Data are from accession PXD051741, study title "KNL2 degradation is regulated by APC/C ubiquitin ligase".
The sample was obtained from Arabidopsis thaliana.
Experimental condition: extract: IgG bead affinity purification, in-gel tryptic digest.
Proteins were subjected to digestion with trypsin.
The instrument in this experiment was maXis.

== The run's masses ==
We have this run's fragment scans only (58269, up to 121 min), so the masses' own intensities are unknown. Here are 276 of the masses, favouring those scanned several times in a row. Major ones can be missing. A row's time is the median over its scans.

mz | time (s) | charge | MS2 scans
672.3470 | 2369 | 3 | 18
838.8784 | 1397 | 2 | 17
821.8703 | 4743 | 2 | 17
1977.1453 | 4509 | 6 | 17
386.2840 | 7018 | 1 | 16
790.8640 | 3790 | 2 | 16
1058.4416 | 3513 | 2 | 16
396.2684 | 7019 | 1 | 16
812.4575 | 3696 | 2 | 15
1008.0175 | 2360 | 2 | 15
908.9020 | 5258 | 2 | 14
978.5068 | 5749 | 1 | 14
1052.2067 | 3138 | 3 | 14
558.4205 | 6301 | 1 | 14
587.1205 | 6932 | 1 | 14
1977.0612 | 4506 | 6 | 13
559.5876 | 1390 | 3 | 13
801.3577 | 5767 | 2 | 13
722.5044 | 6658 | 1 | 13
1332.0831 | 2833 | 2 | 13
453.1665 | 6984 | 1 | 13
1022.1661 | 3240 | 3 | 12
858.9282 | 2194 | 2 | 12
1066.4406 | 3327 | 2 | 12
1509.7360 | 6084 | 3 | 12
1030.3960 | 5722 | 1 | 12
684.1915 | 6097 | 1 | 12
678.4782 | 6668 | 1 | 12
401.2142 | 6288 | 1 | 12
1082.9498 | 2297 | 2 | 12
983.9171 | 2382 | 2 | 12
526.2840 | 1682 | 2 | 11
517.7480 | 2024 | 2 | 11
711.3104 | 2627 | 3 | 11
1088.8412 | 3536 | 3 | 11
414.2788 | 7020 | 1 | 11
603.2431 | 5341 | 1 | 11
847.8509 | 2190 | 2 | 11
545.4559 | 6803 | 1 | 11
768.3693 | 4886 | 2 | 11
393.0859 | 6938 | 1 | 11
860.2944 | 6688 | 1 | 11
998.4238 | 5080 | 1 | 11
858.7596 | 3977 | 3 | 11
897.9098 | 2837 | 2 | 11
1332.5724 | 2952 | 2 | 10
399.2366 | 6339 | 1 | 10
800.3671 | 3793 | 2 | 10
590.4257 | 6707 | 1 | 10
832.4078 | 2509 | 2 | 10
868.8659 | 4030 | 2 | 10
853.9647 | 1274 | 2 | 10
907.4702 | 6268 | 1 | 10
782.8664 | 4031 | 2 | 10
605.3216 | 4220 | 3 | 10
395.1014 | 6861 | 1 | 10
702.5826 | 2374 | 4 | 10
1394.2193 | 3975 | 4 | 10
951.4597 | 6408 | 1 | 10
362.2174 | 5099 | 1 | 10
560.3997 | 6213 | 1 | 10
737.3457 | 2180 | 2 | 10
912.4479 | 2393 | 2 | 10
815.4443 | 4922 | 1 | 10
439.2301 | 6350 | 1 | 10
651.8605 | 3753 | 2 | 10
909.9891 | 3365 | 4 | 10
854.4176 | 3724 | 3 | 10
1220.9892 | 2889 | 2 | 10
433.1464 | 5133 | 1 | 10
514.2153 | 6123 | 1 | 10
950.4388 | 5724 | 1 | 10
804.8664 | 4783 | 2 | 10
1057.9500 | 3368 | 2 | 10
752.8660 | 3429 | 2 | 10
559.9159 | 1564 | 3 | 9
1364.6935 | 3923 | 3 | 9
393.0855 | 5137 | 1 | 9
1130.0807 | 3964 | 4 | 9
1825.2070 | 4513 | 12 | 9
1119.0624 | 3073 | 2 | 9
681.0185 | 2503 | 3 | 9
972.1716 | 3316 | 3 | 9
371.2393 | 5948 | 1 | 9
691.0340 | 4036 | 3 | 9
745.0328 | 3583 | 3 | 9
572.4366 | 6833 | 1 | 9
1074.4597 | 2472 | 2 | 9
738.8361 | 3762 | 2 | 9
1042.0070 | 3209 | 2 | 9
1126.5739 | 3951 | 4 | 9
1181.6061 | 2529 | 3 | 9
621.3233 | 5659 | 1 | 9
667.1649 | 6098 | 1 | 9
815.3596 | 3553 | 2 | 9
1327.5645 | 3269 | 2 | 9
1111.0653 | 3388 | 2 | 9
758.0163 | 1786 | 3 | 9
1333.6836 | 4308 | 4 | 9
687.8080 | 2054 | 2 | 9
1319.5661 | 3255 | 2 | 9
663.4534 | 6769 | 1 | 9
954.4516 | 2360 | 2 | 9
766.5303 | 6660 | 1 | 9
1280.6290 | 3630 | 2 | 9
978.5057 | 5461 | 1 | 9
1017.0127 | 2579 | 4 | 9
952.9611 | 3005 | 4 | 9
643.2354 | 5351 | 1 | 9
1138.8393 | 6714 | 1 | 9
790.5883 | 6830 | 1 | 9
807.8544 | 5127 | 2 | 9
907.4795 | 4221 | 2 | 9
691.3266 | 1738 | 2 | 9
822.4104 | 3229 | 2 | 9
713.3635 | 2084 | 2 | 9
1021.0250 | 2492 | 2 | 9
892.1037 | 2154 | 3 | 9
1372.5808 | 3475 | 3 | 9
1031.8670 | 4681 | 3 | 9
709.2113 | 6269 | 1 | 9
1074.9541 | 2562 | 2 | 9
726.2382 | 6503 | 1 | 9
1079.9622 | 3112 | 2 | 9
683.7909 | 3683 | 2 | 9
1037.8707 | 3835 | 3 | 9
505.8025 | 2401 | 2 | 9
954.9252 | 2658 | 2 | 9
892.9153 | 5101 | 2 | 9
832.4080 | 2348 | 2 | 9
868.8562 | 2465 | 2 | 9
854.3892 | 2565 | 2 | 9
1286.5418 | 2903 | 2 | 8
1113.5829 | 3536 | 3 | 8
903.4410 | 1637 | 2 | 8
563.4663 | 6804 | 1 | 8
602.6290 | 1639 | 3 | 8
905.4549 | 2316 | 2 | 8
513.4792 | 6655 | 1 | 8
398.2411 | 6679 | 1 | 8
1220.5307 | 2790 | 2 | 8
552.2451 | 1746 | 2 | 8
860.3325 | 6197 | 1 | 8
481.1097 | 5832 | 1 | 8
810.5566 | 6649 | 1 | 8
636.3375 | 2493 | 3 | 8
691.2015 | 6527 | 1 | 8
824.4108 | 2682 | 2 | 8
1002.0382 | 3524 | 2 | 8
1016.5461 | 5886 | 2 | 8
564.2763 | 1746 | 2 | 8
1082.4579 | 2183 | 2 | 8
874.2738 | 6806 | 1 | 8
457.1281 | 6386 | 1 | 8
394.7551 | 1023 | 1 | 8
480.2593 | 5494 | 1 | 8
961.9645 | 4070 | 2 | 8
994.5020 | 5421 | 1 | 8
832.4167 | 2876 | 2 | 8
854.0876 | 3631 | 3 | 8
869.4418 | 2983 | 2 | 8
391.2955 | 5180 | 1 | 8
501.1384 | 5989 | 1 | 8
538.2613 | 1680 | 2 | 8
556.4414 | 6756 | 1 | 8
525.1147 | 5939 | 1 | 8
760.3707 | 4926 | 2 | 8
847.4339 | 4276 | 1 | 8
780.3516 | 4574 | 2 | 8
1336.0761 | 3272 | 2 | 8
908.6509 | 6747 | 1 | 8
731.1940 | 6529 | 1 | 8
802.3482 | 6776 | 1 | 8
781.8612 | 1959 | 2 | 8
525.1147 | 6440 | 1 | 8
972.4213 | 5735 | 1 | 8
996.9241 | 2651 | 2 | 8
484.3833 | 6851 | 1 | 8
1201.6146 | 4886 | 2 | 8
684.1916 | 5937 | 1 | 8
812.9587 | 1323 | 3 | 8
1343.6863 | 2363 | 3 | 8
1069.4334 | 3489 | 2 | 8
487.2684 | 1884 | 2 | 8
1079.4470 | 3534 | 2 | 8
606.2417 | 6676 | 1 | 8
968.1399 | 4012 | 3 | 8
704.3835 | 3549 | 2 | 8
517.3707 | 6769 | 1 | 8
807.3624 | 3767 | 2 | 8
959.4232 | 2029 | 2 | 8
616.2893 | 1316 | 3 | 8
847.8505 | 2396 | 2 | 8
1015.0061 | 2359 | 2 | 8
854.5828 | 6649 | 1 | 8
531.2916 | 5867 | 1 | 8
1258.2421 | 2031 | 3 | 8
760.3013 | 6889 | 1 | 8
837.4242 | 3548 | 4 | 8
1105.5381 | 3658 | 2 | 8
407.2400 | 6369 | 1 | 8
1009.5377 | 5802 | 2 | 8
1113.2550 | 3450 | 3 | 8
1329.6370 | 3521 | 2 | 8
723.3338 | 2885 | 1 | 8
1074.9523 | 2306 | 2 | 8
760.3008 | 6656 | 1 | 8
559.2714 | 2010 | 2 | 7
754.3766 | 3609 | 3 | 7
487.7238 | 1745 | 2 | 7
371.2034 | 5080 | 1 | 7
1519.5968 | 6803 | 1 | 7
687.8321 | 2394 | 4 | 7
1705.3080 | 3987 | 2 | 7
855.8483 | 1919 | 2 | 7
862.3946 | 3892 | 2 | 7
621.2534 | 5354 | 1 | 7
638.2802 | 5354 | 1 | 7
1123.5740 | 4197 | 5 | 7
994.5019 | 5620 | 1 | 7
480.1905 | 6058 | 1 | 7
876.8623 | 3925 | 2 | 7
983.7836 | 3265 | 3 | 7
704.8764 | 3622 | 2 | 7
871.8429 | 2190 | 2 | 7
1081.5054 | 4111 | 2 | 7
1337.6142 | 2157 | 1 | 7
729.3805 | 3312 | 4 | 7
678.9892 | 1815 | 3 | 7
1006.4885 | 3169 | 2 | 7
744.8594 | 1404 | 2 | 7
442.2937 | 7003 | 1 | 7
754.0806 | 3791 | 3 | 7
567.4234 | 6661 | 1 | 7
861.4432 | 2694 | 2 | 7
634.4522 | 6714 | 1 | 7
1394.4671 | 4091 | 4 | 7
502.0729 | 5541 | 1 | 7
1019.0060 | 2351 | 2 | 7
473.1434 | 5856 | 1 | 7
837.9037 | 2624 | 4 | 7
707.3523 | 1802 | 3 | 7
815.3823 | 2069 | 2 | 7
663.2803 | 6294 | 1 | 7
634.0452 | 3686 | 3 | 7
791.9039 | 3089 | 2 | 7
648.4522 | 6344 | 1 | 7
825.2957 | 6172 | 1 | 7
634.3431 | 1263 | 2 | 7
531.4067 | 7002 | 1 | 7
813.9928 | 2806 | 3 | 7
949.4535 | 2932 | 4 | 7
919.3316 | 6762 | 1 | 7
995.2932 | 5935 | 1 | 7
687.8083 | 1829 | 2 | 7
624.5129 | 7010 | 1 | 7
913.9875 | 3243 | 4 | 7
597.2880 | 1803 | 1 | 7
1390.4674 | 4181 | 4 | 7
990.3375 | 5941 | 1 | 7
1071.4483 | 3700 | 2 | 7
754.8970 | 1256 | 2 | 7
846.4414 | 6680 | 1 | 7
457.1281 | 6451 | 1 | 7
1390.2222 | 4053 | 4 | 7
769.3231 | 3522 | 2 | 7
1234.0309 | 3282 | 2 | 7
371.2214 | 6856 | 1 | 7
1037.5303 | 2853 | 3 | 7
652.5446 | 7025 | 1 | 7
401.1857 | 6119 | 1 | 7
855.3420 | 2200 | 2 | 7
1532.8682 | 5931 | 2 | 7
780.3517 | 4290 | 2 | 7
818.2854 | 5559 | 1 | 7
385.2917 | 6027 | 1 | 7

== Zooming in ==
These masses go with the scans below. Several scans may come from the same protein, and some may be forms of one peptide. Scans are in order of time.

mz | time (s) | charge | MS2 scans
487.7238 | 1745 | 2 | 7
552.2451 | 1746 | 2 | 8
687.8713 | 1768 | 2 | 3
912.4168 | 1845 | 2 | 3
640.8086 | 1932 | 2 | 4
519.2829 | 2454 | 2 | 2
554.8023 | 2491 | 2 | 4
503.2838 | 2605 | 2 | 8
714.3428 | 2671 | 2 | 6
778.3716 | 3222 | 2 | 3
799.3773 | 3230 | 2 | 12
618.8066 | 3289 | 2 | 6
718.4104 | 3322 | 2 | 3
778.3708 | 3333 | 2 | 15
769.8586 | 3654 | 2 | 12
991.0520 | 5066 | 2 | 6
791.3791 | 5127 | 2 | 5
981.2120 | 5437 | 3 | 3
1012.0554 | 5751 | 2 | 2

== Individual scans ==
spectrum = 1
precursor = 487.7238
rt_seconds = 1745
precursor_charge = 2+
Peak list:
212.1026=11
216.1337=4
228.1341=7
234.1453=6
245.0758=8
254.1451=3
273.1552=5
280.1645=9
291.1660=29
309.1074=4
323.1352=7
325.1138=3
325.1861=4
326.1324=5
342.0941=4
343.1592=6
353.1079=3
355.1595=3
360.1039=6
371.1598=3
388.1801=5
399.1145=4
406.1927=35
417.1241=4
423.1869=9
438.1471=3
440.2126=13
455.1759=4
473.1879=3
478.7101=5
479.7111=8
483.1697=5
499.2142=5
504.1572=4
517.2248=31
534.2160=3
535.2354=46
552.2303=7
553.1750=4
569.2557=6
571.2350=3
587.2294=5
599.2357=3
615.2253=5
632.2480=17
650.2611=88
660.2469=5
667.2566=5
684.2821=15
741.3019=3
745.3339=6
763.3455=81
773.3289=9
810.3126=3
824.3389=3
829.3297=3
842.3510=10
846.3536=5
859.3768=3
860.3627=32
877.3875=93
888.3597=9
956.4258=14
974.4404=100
Shortlist:
1. PNLDEDGSK [confident, 99%]
From: Kinetochore-associated protein KNL-2 homolog (KNL2, F4KCE9)
Peak labels:
y2 +SK: 234.1453
y3 +G: 291.1660
y4 +D: 406.1927
y5 +E: 535.2354
y6 +D: 650.2611
y7 +L: 763.3455
y8 +N: 877.3875
b2 +PN: 212.1026
b3 +L: 325.1861
b4 +D: 440.2126
b5 +E: 569.2557
b6 +D: 684.2821
b7 +G: 741.3019
y2-H2O: 216.1337
y3-H2O: 273.1552
y4-H2O: 388.1801
y5-H2O: 517.2248
y6-H2O: 632.2480
y7-H2O: 745.3339
y8-H2O: 859.3768
y8-NH3: 860.3627
b4-NH3: 423.1869
b5-NH3: 552.2303
b6-NH3: 667.2566
prec: 974.4404
int(NL): 228.1341
int(DE): 245.0758
int(DED-H2O): 342.0941
int(NLD): 343.1592
int(DED): 360.1039
int(DEDG): 417.1241
int(LDED): 473.1879

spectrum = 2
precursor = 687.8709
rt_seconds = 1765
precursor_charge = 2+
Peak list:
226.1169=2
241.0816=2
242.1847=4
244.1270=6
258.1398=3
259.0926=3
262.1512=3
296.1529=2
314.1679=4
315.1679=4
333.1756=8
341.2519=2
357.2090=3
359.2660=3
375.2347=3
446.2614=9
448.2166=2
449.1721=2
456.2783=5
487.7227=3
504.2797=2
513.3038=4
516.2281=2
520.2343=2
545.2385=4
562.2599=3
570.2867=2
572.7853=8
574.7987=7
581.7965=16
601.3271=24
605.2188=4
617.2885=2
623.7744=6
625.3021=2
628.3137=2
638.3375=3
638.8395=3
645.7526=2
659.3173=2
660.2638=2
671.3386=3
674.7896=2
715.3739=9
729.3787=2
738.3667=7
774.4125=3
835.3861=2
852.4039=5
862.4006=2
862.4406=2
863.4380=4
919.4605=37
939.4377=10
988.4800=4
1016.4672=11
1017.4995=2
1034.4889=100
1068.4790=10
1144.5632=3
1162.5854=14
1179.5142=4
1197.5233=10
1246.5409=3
Shortlist:
1. VLKN[Deamidated]GFNPEISR [confident, 99%]
From: Kinetochore-associated protein KNL-2 homolog (KNL2, F4KCE9)
Peak labels:
y2 +SR: 262.1512
y3 +I: 375.2347
y4 +E: 504.2797
y5 +P: 601.3271
y6 +N: 715.3739
y7 +F: 862.4406
y8 +G: 919.4605
y9 +N[Deamidated]: 1034.4889
y10 +K: 1162.5854
y10^2: 581.7965
y11^2 +L: 638.3375
b3 +VLK: 341.2519
b4 +N[Deamidated]: 456.2783
b5 +G: 513.3038
b7 +FN: 774.4125
y9-H2O: 1016.4672
y10-H2O: 1144.5632
y10-H2O^2: 572.7853
int(LK): 242.1847
int(KN[Deamidated]): 244.1270
int(KN[Deamidated]GF): 448.2166
y11^2+i: 638.8395

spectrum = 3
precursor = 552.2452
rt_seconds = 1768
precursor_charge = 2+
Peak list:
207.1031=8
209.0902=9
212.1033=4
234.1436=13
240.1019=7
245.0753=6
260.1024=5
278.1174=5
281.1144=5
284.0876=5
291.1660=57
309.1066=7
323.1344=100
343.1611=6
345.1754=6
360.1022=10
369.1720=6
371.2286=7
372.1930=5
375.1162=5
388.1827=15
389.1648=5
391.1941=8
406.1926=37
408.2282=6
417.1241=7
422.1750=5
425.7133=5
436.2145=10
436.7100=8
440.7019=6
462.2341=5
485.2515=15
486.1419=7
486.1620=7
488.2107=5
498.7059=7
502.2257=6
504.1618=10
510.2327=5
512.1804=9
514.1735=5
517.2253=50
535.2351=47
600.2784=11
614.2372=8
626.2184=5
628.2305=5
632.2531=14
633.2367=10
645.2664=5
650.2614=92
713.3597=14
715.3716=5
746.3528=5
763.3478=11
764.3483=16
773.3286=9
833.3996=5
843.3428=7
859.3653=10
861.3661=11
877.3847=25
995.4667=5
Compared with scan 1, this peptide measures about 129.04 Da heavier. Shared peaks include that scan's y2, y3, y4, y5, y6, y7 and y8.
Shortlist:
1. EPNLDEDGSK [confident, 99%]
From: Kinetochore-associated protein KNL-2 homolog (KNL2, F4KCE9)
Peak labels:
y2 +SK: 234.1436
y3 +G: 291.1660
y4 +D: 406.1926
y5 +E: 535.2351
y6 +D: 650.2614
y7 +L: 763.3478
y8 +N: 877.3847
y4-H2O: 388.1827
y4-NH3: 389.1648
y5-H2O: 517.2253
y6-H2O: 632.2531
y6-NH3: 633.2367
b2-H2O: 209.0902
b3-H2O: 323.1344
b4-H2O: 436.2145
int(PN): 212.1033
int(DE): 245.0753
int(NLD): 343.1611
int(DED): 360.1022
int(DEDG): 417.1241

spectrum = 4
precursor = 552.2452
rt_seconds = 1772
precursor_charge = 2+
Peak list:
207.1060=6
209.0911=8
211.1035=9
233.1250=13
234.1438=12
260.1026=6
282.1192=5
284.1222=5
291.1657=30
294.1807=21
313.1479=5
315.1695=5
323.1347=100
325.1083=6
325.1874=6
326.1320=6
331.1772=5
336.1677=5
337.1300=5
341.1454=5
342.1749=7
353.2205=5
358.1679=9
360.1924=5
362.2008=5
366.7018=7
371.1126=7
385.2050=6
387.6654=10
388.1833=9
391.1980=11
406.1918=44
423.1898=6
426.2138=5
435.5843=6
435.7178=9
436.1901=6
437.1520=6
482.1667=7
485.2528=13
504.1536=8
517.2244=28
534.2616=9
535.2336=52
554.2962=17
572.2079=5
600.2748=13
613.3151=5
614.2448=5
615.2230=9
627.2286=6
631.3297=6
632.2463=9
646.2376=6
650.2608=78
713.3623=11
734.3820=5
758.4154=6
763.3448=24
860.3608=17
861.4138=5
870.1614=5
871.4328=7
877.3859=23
Same precursor as scan 3 and at about the same time. Shared peaks include scan 3's y2, y3, y4, y5, y6, y7 and y8.
Shortlist:
1. EPNLDEDGSK [confident, 99%]
From: Kinetochore-associated protein KNL-2 homolog (KNL2, F4KCE9)
Peak labels:
y2 +SK: 234.1438
y3 +G: 291.1657
y4 +D: 406.1918
y5 +E: 535.2336
y6 +D: 650.2608
y7 +L: 763.3448
y8 +N: 877.3859
b3 +EPN: 341.1454
y4-H2O: 388.1833
y5-H2O: 517.2244
y6-H2O: 632.2463
y8-NH3: 860.3608
b2-H2O: 209.0911
b3-H2O: 323.1347
a3: 313.1479
int(PNL): 325.1874

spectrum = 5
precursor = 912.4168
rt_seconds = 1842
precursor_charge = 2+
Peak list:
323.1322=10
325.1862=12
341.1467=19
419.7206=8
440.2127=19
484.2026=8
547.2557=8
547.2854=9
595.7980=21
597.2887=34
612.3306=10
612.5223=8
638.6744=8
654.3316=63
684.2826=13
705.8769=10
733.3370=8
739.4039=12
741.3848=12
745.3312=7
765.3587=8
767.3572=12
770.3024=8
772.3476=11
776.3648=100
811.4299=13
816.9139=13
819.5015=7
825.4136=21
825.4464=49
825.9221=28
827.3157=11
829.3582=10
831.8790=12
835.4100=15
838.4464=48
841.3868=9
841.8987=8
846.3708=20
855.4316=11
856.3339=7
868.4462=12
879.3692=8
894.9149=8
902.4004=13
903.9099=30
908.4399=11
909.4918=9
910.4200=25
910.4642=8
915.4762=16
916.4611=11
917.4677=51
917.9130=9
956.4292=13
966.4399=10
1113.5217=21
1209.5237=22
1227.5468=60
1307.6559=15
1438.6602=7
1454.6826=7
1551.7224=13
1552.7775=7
Shortlist:
1. [Acetyl]-TEPNLDEDGSKSSFQK [probable, 90%]
From: Kinetochore-associated protein KNL-2 homolog (KNL2, F4KCE9)
Peak labels:
y7: 811.4299
y8 +G: 868.4462
y11 +DED: 1227.5468
y13 +NL: 1454.6826
y14 +P: 1551.7224
y14^2: 776.3648
b4: 484.2026
b5 +L: 597.2887
y9-NH3: 966.4399
y11-H2O: 1209.5237
y14-H2O^2: 767.3572
y15-H2O^2: 831.8790
prec-NH3^2: 903.9099
int(EPN-H2O): 323.1322
int(PNL): 325.1862
int(EPN): 341.1467
int(PNLD): 440.2127
int(PNLDED): 684.2826

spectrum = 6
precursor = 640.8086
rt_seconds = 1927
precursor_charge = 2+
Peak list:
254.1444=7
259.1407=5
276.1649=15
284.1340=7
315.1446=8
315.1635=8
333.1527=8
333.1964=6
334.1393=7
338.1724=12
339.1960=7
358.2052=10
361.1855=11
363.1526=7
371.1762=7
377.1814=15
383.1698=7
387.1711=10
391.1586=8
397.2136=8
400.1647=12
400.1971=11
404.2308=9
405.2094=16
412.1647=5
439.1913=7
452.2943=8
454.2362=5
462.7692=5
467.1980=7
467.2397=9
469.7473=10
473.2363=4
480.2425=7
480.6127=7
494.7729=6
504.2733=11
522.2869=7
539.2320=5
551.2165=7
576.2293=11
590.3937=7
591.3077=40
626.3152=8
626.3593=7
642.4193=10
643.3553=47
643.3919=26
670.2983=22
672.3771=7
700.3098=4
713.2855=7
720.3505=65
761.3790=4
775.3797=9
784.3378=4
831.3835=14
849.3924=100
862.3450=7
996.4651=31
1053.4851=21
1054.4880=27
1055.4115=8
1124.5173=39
Shortlist:
1. GVAGFEESVETR [confident, 99%]
From: Kinetochore-associated protein KNL-2 homolog (KNL2, F4KCE9)
Peak labels:
y2 +TR: 276.1649
y3 +E: 405.2094
y4 +V: 504.2733
y5 +S: 591.3077
y6 +E: 720.3505
y7 +E: 849.3924
y8 +F: 996.4651
y9 +G: 1053.4851
y10 +A: 1124.5173
y2-NH3: 259.1407
y7-H2O: 831.3835
int(GFE): 334.1393
y9+i: 1054.4880

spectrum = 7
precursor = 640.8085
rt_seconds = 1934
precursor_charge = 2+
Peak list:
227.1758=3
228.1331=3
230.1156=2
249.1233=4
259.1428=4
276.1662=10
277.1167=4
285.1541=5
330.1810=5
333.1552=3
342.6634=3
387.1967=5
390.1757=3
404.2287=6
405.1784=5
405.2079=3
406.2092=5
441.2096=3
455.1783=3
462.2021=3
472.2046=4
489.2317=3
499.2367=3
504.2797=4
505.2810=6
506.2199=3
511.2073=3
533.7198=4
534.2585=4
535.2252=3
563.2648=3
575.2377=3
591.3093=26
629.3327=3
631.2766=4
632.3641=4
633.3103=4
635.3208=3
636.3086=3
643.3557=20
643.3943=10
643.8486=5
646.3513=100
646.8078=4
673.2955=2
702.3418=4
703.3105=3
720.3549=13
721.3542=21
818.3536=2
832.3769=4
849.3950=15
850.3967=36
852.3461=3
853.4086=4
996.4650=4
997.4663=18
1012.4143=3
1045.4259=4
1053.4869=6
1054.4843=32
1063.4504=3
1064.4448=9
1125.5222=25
Same precursor as scan 6 and at about the same time. The peaks in common include that scan's y2, y3, y4, y5, y6, y7, y8 and y9.
Shortlist:
1. GVAGFEESVETR [confident, 99%]
From: Kinetochore-associated protein KNL-2 homolog (KNL2, F4KCE9)
Peak labels:
y2 +TR: 276.1662
y3 +E: 405.2079
y4 +V: 504.2797
y5 +S: 591.3093
y6 +E: 720.3549
y7 +E: 849.3950
y8 +F: 996.4650
y9 +G: 1053.4869
b3 +GVA: 228.1331
b4 +G: 285.1541
y2-NH3: 259.1428
y3-H2O: 387.1967
y6-H2O: 702.3418
y7-NH3: 832.3769
int(AGFE): 405.1784

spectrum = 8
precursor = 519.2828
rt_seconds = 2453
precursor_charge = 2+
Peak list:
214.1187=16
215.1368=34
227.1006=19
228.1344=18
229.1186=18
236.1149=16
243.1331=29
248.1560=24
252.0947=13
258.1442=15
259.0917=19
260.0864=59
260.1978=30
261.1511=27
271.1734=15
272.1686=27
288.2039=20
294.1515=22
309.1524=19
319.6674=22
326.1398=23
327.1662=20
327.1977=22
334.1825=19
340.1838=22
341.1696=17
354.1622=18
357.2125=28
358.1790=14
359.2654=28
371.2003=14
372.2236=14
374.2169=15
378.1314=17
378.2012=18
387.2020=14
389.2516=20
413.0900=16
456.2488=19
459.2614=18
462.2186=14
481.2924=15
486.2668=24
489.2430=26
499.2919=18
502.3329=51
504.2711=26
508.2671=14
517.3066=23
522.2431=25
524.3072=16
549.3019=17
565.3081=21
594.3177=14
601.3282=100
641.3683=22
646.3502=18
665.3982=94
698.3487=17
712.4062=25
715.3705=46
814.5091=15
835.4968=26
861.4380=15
Shortlist:
1. SDGIYITLR [confident, 99%]
From: Kinetochore-associated protein KNL-2 homolog (KNL2, F4KCE9)
Peak labels:
y2 +LR: 288.2039
y3 +T: 389.2516
y4 +I: 502.3329
y5 +Y: 665.3982
y7 +GI: 835.4968
b3 +SDG: 260.0864
y2-NH3: 271.1734
y3-NH3: 372.2236

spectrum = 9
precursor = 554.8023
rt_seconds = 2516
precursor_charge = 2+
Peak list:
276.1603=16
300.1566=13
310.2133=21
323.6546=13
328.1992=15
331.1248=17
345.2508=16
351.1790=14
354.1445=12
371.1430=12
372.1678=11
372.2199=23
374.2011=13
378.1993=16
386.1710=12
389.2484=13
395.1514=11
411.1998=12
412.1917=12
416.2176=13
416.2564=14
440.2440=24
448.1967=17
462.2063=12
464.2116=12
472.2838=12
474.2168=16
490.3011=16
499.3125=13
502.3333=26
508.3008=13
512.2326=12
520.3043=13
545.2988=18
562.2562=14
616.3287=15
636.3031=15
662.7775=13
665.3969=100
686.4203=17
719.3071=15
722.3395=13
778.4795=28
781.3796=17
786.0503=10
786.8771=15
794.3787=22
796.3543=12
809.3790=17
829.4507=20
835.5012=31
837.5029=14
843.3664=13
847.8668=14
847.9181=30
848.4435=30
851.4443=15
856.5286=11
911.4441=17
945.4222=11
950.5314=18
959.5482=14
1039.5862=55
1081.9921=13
Compared with scan 8, the neutral mass is about 71.04 Da heavier. Shared peaks include scan 8's y3, y4, y5 and y7. Moved by the same mass: scan 8's b3 to 331.1248 (b4 here).
Shortlist:
1. ASDGIYITLR [confident, 99%]
From: Kinetochore-associated protein KNL-2 homolog (KNL2, F4KCE9)
Peak labels:
y3 +TLR: 389.2484
y4 +I: 502.3333
y5 +Y: 665.3969
y6 +I: 778.4795
y7 +G: 835.5012
y8 +D: 950.5314
b4: 331.1248
y3-NH3: 372.2199
int(YIT): 378.1993

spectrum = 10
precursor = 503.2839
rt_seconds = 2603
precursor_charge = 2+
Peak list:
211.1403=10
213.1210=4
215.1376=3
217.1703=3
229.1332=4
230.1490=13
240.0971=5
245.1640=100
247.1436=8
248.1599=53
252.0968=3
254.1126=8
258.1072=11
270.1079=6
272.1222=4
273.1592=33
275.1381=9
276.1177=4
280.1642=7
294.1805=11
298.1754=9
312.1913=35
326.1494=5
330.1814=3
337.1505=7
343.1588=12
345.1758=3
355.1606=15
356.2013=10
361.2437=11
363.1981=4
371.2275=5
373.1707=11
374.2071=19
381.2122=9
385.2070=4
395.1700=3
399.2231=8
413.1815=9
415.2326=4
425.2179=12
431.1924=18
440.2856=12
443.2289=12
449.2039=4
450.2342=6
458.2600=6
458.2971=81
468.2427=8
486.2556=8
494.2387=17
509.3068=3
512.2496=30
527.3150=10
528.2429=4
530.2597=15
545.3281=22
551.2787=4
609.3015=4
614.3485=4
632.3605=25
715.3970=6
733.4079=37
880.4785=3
Shortlist:
1. [Delta:H(2)C(2)]-VFTSSPITK [probable, 90%]
From: Kinetochore-associated protein KNL-2 homolog (KNL2, F4KCE9)
Peak labels:
y2 +TK: 248.1599
y3 +I: 361.2437
y4 +P: 458.2971
y5 +S: 545.3281
y6 +S: 632.3605
y7 +T: 733.4079
y8 +F: 880.4785
b2 +[Delta:H(2)C(2)]-VF: 273.1592
b3 +T: 374.2071
y2-H2O: 230.1490
y4-H2O: 440.2856
y5-H2O: 527.3150
y6-H2O: 614.3485
y7-H2O: 715.3970
b4-H2O: 443.2289
b5-H2O: 530.2597
a2: 245.1640
int(IT): 215.1376
int(SSP-H2O): 254.1126
int(TSS-H2O): 258.1072
int(SSP): 272.1222
int(TSS): 276.1177
int(SPI-H2O): 280.1642
int(PIT-H2O): 294.1805
int(SPI): 298.1754
int(PIT): 312.1913
int(TSSP): 373.1707
int(SSPI): 385.2070
int(SPIT): 399.2231

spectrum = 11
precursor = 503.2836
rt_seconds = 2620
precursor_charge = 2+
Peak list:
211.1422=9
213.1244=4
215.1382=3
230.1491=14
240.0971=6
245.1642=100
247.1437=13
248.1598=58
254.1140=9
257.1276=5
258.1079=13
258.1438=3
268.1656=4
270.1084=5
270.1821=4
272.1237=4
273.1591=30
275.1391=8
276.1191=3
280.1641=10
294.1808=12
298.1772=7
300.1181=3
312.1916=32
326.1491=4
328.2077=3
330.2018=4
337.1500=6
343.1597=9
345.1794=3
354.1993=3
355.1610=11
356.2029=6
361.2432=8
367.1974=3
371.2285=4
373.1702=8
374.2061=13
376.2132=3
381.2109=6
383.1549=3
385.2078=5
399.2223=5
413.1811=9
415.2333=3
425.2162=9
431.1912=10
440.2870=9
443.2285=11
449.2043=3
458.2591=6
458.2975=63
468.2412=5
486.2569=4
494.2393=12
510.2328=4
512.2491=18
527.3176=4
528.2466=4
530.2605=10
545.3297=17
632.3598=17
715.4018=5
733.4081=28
Same precursor as scan 10 and at about the same time. The peaks in common include scan 10's b2, b3, y2, y3, y4, y5, y6 and y7.
Shortlist:
1. [Delta:H(2)C(2)]-VFTSSPITK [probable, 90%]
From: Kinetochore-associated protein KNL-2 homolog (KNL2, F4KCE9)
Peak labels:
y2 +TK: 248.1598
y3 +I: 361.2432
y4 +P: 458.2975
y5 +S: 545.3297
y6 +S: 632.3598
y7 +T: 733.4081
b2 +[Delta:H(2)C(2)]-VF: 273.1591
b3 +T: 374.2061
y2-H2O: 230.1491
y4-H2O: 440.2870
y5-H2O: 527.3176
y7-H2O: 715.4018
b4-H2O: 443.2285
b5-H2O: 530.2605
a2: 245.1642
int(PI): 211.1422
int(IT): 215.1382
int(SSP-H2O): 254.1140
int(TSS-H2O): 258.1079
int(SSP): 272.1237
int(TSS): 276.1191
int(SPI-H2O): 280.1641
int(PIT-H2O): 294.1808
int(SPI): 298.1772
int(PIT): 312.1916
int(TSSP): 373.1702
int(SSPI): 385.2078
int(SPIT): 399.2223

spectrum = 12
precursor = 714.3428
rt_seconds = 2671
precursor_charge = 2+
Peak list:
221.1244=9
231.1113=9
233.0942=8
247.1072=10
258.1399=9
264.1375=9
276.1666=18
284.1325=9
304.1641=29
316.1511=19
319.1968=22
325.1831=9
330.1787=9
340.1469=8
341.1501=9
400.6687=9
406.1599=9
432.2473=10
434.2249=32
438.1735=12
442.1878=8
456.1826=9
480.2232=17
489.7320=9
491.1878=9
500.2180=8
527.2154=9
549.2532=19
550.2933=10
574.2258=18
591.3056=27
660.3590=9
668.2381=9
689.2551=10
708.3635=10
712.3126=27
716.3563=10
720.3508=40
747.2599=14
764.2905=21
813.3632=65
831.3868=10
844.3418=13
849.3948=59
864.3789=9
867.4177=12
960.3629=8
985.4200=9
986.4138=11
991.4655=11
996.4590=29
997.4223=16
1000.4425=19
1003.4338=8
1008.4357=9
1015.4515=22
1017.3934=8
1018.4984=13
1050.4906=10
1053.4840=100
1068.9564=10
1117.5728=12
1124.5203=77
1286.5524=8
Against scan 6, the neutral mass is about 147.07 Da heavier. The peaks in common include that scan's y2, y5, y6, y7, y8, y9 and y10.
Shortlist:
1. FGVAGFEESVETR [confident, 99%]
From: Kinetochore-associated protein KNL-2 homolog (KNL2, F4KCE9)
Peak labels:
y2 +TR: 276.1666
y5 +SVE: 591.3056
y6 +E: 720.3508
y7 +E: 849.3948
y8 +F: 996.4590
y9 +G: 1053.4840
y10 +A: 1124.5203
b3 +FGV: 304.1641
y7-H2O: 831.3868
y8-H2O^2: 489.7320
int(ESV): 316.1511
int(FEE): 406.1599

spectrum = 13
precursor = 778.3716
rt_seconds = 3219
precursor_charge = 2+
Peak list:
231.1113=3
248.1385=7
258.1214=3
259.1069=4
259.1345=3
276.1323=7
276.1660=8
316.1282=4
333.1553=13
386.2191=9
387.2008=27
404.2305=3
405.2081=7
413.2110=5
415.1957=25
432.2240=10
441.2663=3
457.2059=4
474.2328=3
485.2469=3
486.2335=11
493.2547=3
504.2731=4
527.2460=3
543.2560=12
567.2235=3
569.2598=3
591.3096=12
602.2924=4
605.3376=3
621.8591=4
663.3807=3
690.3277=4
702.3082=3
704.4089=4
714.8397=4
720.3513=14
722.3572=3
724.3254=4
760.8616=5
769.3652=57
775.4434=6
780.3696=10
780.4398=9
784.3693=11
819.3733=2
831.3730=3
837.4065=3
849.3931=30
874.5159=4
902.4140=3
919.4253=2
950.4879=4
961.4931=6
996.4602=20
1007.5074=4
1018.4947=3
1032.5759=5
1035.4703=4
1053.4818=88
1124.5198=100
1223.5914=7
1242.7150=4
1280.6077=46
Compared with scan 12, this peptide measures about 128.06 Da heavier. The peaks in common include scan 12's y2, y5, y6, y7, y8, y9 and y10. Moved by the same mass: scan 12's b3 to 432.2240 (b4 here).
Shortlist:
1. QFGVAGFEESVETR [confident, 99%]
From: Kinetochore-associated protein KNL-2 homolog (KNL2, F4KCE9)
Peak labels:
y2 +TR: 276.1660
y3 +E: 405.2081
y4 +V: 504.2731
y5 +S: 591.3096
y6 +E: 720.3513
y7 +E: 849.3931
y8 +F: 996.4602
y9 +G: 1053.4818
y9^2: 527.2460
y10 +A: 1124.5198
y11 +V: 1223.5914
y12 +G: 1280.6077
b2 +QF: 276.1323
b3 +G: 333.1553
b4 +V: 432.2240
y3-H2O: 387.2008
y9-H2O: 1035.4703
b2-H2O: 258.1214
b2-NH3: 259.1069
b3-NH3: 316.1282
b4-NH3: 415.1957
b5-H2O: 485.2469
b5-NH3: 486.2335
b6-NH3: 543.2560
b7-NH3: 690.3277
b8-NH3: 819.3733
a2: 248.1385
a4: 404.2305
prec-H2O^2: 769.3652

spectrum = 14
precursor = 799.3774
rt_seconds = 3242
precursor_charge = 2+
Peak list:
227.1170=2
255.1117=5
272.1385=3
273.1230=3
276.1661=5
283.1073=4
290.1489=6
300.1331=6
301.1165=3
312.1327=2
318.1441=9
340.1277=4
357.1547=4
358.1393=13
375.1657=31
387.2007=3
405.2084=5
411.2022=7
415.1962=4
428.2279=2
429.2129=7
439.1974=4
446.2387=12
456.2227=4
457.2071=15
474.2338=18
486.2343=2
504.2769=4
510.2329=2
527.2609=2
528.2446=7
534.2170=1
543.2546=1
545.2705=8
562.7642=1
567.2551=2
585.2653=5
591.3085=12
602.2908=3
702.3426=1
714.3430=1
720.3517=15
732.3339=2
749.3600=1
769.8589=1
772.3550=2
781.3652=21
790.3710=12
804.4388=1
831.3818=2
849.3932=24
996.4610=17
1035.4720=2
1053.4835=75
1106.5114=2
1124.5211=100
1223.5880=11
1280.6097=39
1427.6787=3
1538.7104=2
Shortlist: unknown

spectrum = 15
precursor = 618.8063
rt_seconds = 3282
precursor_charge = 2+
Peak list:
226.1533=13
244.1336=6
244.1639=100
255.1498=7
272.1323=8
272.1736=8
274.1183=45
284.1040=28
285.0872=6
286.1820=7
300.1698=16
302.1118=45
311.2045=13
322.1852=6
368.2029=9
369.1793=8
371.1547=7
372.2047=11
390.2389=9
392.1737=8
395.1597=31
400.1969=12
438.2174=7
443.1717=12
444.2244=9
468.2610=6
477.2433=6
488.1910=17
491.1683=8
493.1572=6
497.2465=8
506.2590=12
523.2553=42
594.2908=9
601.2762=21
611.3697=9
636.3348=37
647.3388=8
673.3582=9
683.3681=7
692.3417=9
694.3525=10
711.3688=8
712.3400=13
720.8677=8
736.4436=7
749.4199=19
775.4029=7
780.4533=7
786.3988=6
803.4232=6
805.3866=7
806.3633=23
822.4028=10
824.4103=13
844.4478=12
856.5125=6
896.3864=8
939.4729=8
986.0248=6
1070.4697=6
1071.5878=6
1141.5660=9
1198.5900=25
Shortlist:
1. DWWLIKC[Trioxidation]PK [probable, 90%]
From: Kinetochore-associated protein KNL-2 homolog (KNL2, F4KCE9)
Peak labels:
y2 +PK: 244.1639
y3 +C[Trioxidation]: 395.1597
y4 +K: 523.2553
y5 +I: 636.3348
y6 +L: 749.4199
y7^2 +W: 468.2610
b2 +DW: 302.1118
b3 +W: 488.1910
b4 +L: 601.2762
y2-H2O: 226.1533
b2-H2O: 284.1040
a2: 274.1183
int(WL-CO): 272.1736
int(WL): 300.1698
int(LIKC[Trioxidation]): 506.2590

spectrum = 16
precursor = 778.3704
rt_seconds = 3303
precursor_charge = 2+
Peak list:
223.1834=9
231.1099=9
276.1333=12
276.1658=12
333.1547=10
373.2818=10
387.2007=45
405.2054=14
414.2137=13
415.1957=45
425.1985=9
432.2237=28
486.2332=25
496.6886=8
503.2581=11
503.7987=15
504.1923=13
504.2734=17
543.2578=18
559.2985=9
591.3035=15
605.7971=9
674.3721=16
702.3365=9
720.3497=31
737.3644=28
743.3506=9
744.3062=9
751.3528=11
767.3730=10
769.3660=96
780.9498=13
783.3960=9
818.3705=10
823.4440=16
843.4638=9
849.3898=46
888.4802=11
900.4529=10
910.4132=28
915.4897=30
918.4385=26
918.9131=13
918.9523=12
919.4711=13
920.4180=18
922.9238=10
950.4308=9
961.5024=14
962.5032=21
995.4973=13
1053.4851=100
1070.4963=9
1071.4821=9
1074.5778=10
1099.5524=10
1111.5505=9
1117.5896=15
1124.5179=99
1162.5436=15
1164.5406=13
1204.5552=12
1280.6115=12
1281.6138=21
Same precursor as scan 13. Recurring here: scan 13's y3, y4, y5, y6, y7, y9, y10 and y12.
Shortlist:
1. QFGVAGFEESVETR [confident, 99%]
From: Kinetochore-associated protein KNL-2 homolog (KNL2, F4KCE9)
Peak labels:
y2 +TR: 276.1658
y3 +E: 405.2054
y4 +V: 504.2734
y5 +S: 591.3035
y6 +E: 720.3497
y7 +E: 849.3898
y7^2: 425.1985
y9 +GF: 1053.4851
y10 +A: 1124.5179
y12 +GV: 1280.6115
b2 +QF: 276.1333
b3 +G: 333.1547
b4 +V: 432.2237
b5 +A: 503.2581
y3-H2O: 387.2007
y6-H2O: 702.3365
b4-H2O: 414.2137
b4-NH3: 415.1957
b5-NH3: 486.2332
b6-NH3: 543.2578
b8-H2O: 818.3705
prec-H2O^2: 769.3660

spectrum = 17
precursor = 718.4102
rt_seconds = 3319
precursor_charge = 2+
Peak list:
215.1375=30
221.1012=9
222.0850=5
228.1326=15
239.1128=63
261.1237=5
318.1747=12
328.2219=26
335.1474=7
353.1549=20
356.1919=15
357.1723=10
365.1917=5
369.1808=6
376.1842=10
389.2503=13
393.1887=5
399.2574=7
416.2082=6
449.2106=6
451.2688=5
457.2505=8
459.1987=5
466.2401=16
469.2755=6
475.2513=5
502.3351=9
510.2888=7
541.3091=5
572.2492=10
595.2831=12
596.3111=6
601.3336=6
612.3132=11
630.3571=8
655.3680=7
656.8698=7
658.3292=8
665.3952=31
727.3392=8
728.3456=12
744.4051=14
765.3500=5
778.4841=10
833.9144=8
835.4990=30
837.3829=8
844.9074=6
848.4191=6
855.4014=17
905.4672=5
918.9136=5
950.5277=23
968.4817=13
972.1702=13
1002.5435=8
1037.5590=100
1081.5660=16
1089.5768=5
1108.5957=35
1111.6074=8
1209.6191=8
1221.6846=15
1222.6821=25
Relative to scan 9, this peptide measures about 327.22 Da heavier. Shared peaks include scan 9's y3, y4, y5, y6, y7 and y8. Moved by the same mass: scan 9's b4 to 658.3292 (b7 here).
Shortlist:
1. TLLASDGIYITLR [confident, 99%]
From: Kinetochore-associated protein KNL-2 homolog (KNL2, F4KCE9)
Peak labels:
y3 +TLR: 389.2503
y4 +I: 502.3351
y5 +Y: 665.3952
y6 +I: 778.4841
y7 +G: 835.4990
y8 +D: 950.5277
y9 +S: 1037.5590
y10 +A: 1108.5957
y11 +L: 1221.6846
b2 +TL: 215.1375
b3 +L: 328.2219
b4 +A: 399.2574
b7 +SDG: 658.3292

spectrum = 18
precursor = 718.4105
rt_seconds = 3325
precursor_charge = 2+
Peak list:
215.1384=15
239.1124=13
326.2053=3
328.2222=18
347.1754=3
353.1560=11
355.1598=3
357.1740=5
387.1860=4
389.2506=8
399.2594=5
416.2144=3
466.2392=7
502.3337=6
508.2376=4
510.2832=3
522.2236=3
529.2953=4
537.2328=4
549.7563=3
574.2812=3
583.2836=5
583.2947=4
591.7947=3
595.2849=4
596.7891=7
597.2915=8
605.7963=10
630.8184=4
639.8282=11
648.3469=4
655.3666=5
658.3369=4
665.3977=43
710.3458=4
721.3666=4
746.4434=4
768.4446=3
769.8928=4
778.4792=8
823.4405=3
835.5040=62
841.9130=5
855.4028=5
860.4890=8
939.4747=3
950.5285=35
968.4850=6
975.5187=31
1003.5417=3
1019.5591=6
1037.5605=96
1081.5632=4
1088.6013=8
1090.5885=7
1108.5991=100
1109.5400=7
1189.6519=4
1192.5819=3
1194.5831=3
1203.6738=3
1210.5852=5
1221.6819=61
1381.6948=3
Same precursor as scan 17 and at about the same time. Recurring here: that scan's y4, y5, y6, y7, y8, y9, y10 and y11.
Shortlist:
1. TLLASDGIYITLR [confident, 99%]
From: Kinetochore-associated protein KNL-2 homolog (KNL2, F4KCE9)
Peak labels:
y3 +TLR: 389.2506
y4 +I: 502.3337
y5 +Y: 665.3977
y6 +I: 778.4792
y7 +G: 835.5040
y8 +D: 950.5285
y9 +S: 1037.5605
y10 +A: 1108.5991
y11 +L: 1221.6819
b2 +TL: 215.1384
b3 +L: 328.2222
b4 +A: 399.2594
b7 +SDG: 658.3369
y9-H2O: 1019.5591
y9-H2O^2: 510.2832
y10-H2O: 1090.5885
y11-H2O: 1203.6738
int(LASD): 387.1860

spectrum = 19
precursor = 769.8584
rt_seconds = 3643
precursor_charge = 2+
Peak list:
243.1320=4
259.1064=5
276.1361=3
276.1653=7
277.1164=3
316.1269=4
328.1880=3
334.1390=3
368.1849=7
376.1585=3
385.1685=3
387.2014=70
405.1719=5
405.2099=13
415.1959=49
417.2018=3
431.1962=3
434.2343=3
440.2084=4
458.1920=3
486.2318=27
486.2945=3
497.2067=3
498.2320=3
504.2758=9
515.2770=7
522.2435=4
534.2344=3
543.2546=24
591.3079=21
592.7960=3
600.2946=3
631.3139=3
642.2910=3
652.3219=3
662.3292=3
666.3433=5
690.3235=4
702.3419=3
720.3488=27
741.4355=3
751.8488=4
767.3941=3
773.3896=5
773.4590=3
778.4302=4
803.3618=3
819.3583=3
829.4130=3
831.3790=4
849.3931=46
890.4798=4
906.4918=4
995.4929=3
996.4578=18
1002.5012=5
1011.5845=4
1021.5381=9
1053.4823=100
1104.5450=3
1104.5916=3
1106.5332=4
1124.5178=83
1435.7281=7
Compared with scan 16, the neutral mass is about 17.02 Da lighter. The peaks in common include that scan's y2, y3, y4, y5, y6, y7, y9 and y10. Shifted by that mass: scan 16's b2 to 259.1064, b3 to 316.1269, b4 to 415.1959, b5 to 486.2318.
Shortlist:
1. [Gln->pyro-Glu]-QFGVAGFEESVETR [confident, 99%]
From: Kinetochore-associated protein KNL-2 homolog (KNL2, F4KCE9)
Peak labels:
y2 +TR: 276.1653
y3 +E: 405.2099
y4 +V: 504.2758
y5 +S: 591.3079
y6 +E: 720.3488
y7 +E: 849.3931
y8 +F: 996.4578
y9 +G: 1053.4823
y10 +A: 1124.5178
b2 +[Gln->pyro-Glu]-QF: 259.1064
b3 +G: 316.1269
b4 +V: 415.1959
b5 +A: 486.2318
b6 +G: 543.2546
b7 +F: 690.3235
b8 +E: 819.3583
y3-H2O: 387.2014
y6-H2O: 702.3419
y7-H2O: 831.3790
a7: 662.3292
int(FE): 277.1164
int(GFE): 334.1390
int(AGFE): 405.1719

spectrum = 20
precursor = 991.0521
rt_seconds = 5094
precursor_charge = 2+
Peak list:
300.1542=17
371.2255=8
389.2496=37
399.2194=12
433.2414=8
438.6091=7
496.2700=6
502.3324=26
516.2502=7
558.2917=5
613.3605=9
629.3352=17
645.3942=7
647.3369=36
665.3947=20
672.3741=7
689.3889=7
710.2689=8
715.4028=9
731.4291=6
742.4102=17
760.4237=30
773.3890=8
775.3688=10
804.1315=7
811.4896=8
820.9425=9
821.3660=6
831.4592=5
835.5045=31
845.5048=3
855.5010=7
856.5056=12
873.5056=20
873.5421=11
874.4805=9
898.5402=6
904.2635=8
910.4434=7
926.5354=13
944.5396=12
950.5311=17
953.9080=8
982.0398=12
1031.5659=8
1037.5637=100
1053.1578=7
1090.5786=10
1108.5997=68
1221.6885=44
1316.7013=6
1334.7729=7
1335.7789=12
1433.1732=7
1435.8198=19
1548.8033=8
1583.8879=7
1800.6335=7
Compared with scan 18, this peptide measures about 545.28 Da heavier. The peaks in common include scan 18's y3, y4, y5, y7, y8, y9, y10 and y11. Shifted by that mass: that scan's b2 to 760.4237 (b7 here), b3 to 873.5056 (b8 here), b4 to 944.5396 (b9 here).
Shortlist:
1. ALDVFTLLASDGIYITLR [confident, 99%]
From: Kinetochore-associated protein KNL-2 homolog (KNL2, F4KCE9)
Peak labels:
y3 +TLR: 389.2496
y4 +I: 502.3324
y5 +Y: 665.3947
y7 +GI: 835.5045
y8 +D: 950.5311
y9 +S: 1037.5637
y10 +A: 1108.5997
y11 +L: 1221.6885
y12 +L: 1334.7729
y13 +T: 1435.8198
b3 +ALD: 300.1542
b4 +V: 399.2194
b6 +FT: 647.3369
b7 +L: 760.4237
b8 +L: 873.5056
b9 +A: 944.5396
b10 +S: 1031.5659
b13 +DGI: 1316.7013
y10-H2O: 1090.5786
b6-H2O: 629.3352
b7-H2O: 742.4102
b8-H2O: 855.5010
b9-H2O: 926.5354
a4: 371.2255
a8: 845.5048
prec-H2O^2: 982.0398

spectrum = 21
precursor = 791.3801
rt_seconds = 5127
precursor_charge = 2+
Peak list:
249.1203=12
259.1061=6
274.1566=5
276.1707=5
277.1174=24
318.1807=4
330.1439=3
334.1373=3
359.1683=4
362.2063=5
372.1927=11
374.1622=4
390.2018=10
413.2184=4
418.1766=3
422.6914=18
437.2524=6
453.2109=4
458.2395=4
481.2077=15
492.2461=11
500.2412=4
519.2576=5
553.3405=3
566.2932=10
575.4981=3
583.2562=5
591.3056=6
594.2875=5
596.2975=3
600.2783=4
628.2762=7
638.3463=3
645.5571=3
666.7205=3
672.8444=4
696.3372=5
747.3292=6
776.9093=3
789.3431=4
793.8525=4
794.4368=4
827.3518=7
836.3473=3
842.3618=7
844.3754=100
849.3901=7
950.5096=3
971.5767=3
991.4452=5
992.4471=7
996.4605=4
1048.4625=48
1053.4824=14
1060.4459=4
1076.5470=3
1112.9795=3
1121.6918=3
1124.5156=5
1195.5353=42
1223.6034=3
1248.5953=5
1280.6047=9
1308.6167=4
Shortlist:
1. [Delta:H(2)C(2)]-QFGVAGFEESVETR [possible, 40%]
From: Kinetochore-associated protein KNL-2 homolog (KNL2, F4KCE9), if the peptide is right
Peak labels:
y2 +TR: 276.1707
y5 +SVE: 591.3056
y7 +EE: 849.3901
y8 +F: 996.4605
y9 +G: 1053.4824
y10 +A: 1124.5156
y11 +V: 1223.6034
y12 +G: 1280.6047
b3 +[Delta:H(2)C(2)]-QFG: 359.1683
b4 +V: 458.2395
b9: 991.4452
a2: 274.1566

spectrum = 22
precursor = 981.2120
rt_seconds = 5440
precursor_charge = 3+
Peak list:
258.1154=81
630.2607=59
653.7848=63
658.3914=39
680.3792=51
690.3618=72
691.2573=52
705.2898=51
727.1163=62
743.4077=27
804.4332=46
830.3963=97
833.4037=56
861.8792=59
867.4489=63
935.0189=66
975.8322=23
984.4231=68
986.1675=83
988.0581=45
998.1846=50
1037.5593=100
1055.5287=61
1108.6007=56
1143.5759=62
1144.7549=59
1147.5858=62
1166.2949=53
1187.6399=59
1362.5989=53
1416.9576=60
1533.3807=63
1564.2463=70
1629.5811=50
Shortlist:
1. VFTSSPITKALDVFTLLASDGIYITLR [possible, 60%]
From: Kinetochore-associated protein KNL-2 homolog (KNL2, F4KCE9), if the peptide is right
Peak labels:
y9: 1037.5593
y10 +A: 1108.6007
b13^2: 680.3792
b15^2 +FT: 804.4332
b19-NH3^2: 988.0581

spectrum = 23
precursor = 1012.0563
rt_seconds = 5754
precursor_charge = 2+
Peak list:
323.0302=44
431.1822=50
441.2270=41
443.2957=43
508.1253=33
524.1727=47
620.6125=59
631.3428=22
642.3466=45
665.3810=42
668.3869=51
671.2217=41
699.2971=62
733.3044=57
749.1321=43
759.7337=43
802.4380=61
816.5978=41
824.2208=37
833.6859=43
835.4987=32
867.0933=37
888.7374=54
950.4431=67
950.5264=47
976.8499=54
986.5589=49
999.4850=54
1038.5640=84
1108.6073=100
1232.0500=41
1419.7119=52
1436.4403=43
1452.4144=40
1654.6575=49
Shortlist:
1. [Acetyl]-ALDVFTLLASDGIYITLR [possible, 40%]
From: Kinetochore-associated protein KNL-2 homolog (KNL2, F4KCE9), if the peptide is right
Peak labels:
y7: 835.4987
y8 +D: 950.5264
y10 +AS: 1108.6073
b4: 441.2270
b7 +FTL: 802.4380
b9 +LA: 986.5589

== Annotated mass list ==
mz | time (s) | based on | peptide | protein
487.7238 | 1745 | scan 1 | PNLDEDGSK | KNL2
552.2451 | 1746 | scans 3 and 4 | EPNLDEDGSK | KNL2
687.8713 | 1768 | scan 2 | VLKN[Deamidated]GFNPEISR | KNL2
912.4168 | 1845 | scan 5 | [Acetyl]-TEPNLDEDGSKSSFQK | KNL2
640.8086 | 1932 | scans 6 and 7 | GVAGFEESVETR | KNL2
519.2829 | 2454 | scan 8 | SDGIYITLR | KNL2
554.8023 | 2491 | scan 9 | ASDGIYITLR | KNL2
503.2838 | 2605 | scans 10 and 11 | [Delta:H(2)C(2)]-VFTSSPITK | KNL2
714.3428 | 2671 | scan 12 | FGVAGFEESVETR | KNL2
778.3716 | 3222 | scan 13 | QFGVAGFEESVETR | KNL2
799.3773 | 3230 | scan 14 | unlabelled | -
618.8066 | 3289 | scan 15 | DWWLIKC[Trioxidation]PK | KNL2
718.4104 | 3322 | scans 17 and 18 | TLLASDGIYITLR | KNL2
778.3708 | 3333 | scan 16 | QFGVAGFEESVETR | KNL2
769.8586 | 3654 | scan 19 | [Gln->pyro-Glu]-QFGVAGFEESVETR | KNL2
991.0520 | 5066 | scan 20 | ALDVFTLLASDGIYITLR | KNL2
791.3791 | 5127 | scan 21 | [Delta:H(2)C(2)]-QFGVAGFEESVETR (only a guess) | KNL2, if the peptide is right
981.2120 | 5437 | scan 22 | VFTSSPITKALDVFTLLASDGIYITLR (uncertain) | KNL2, if the peptide is right
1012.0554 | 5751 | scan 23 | [Acetyl]-ALDVFTLLASDGIYITLR (only a guess) | KNL2, if the peptide is right

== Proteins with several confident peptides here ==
- Scans 1, 2, 3, 4, 5, 6, 7, 8, 9, 10, 11, 12, 13, 15, 16, 17, 18, 19 and 20: 13 peptides of Kinetochore-associated protein KNL-2 homolog (KNL2, F4KCE9). These scans cover residues 2-17, 23-31, 37-50, 54-80 and 88-99 of its 598 residues. Scans 21, 22 and 23 may belong here too.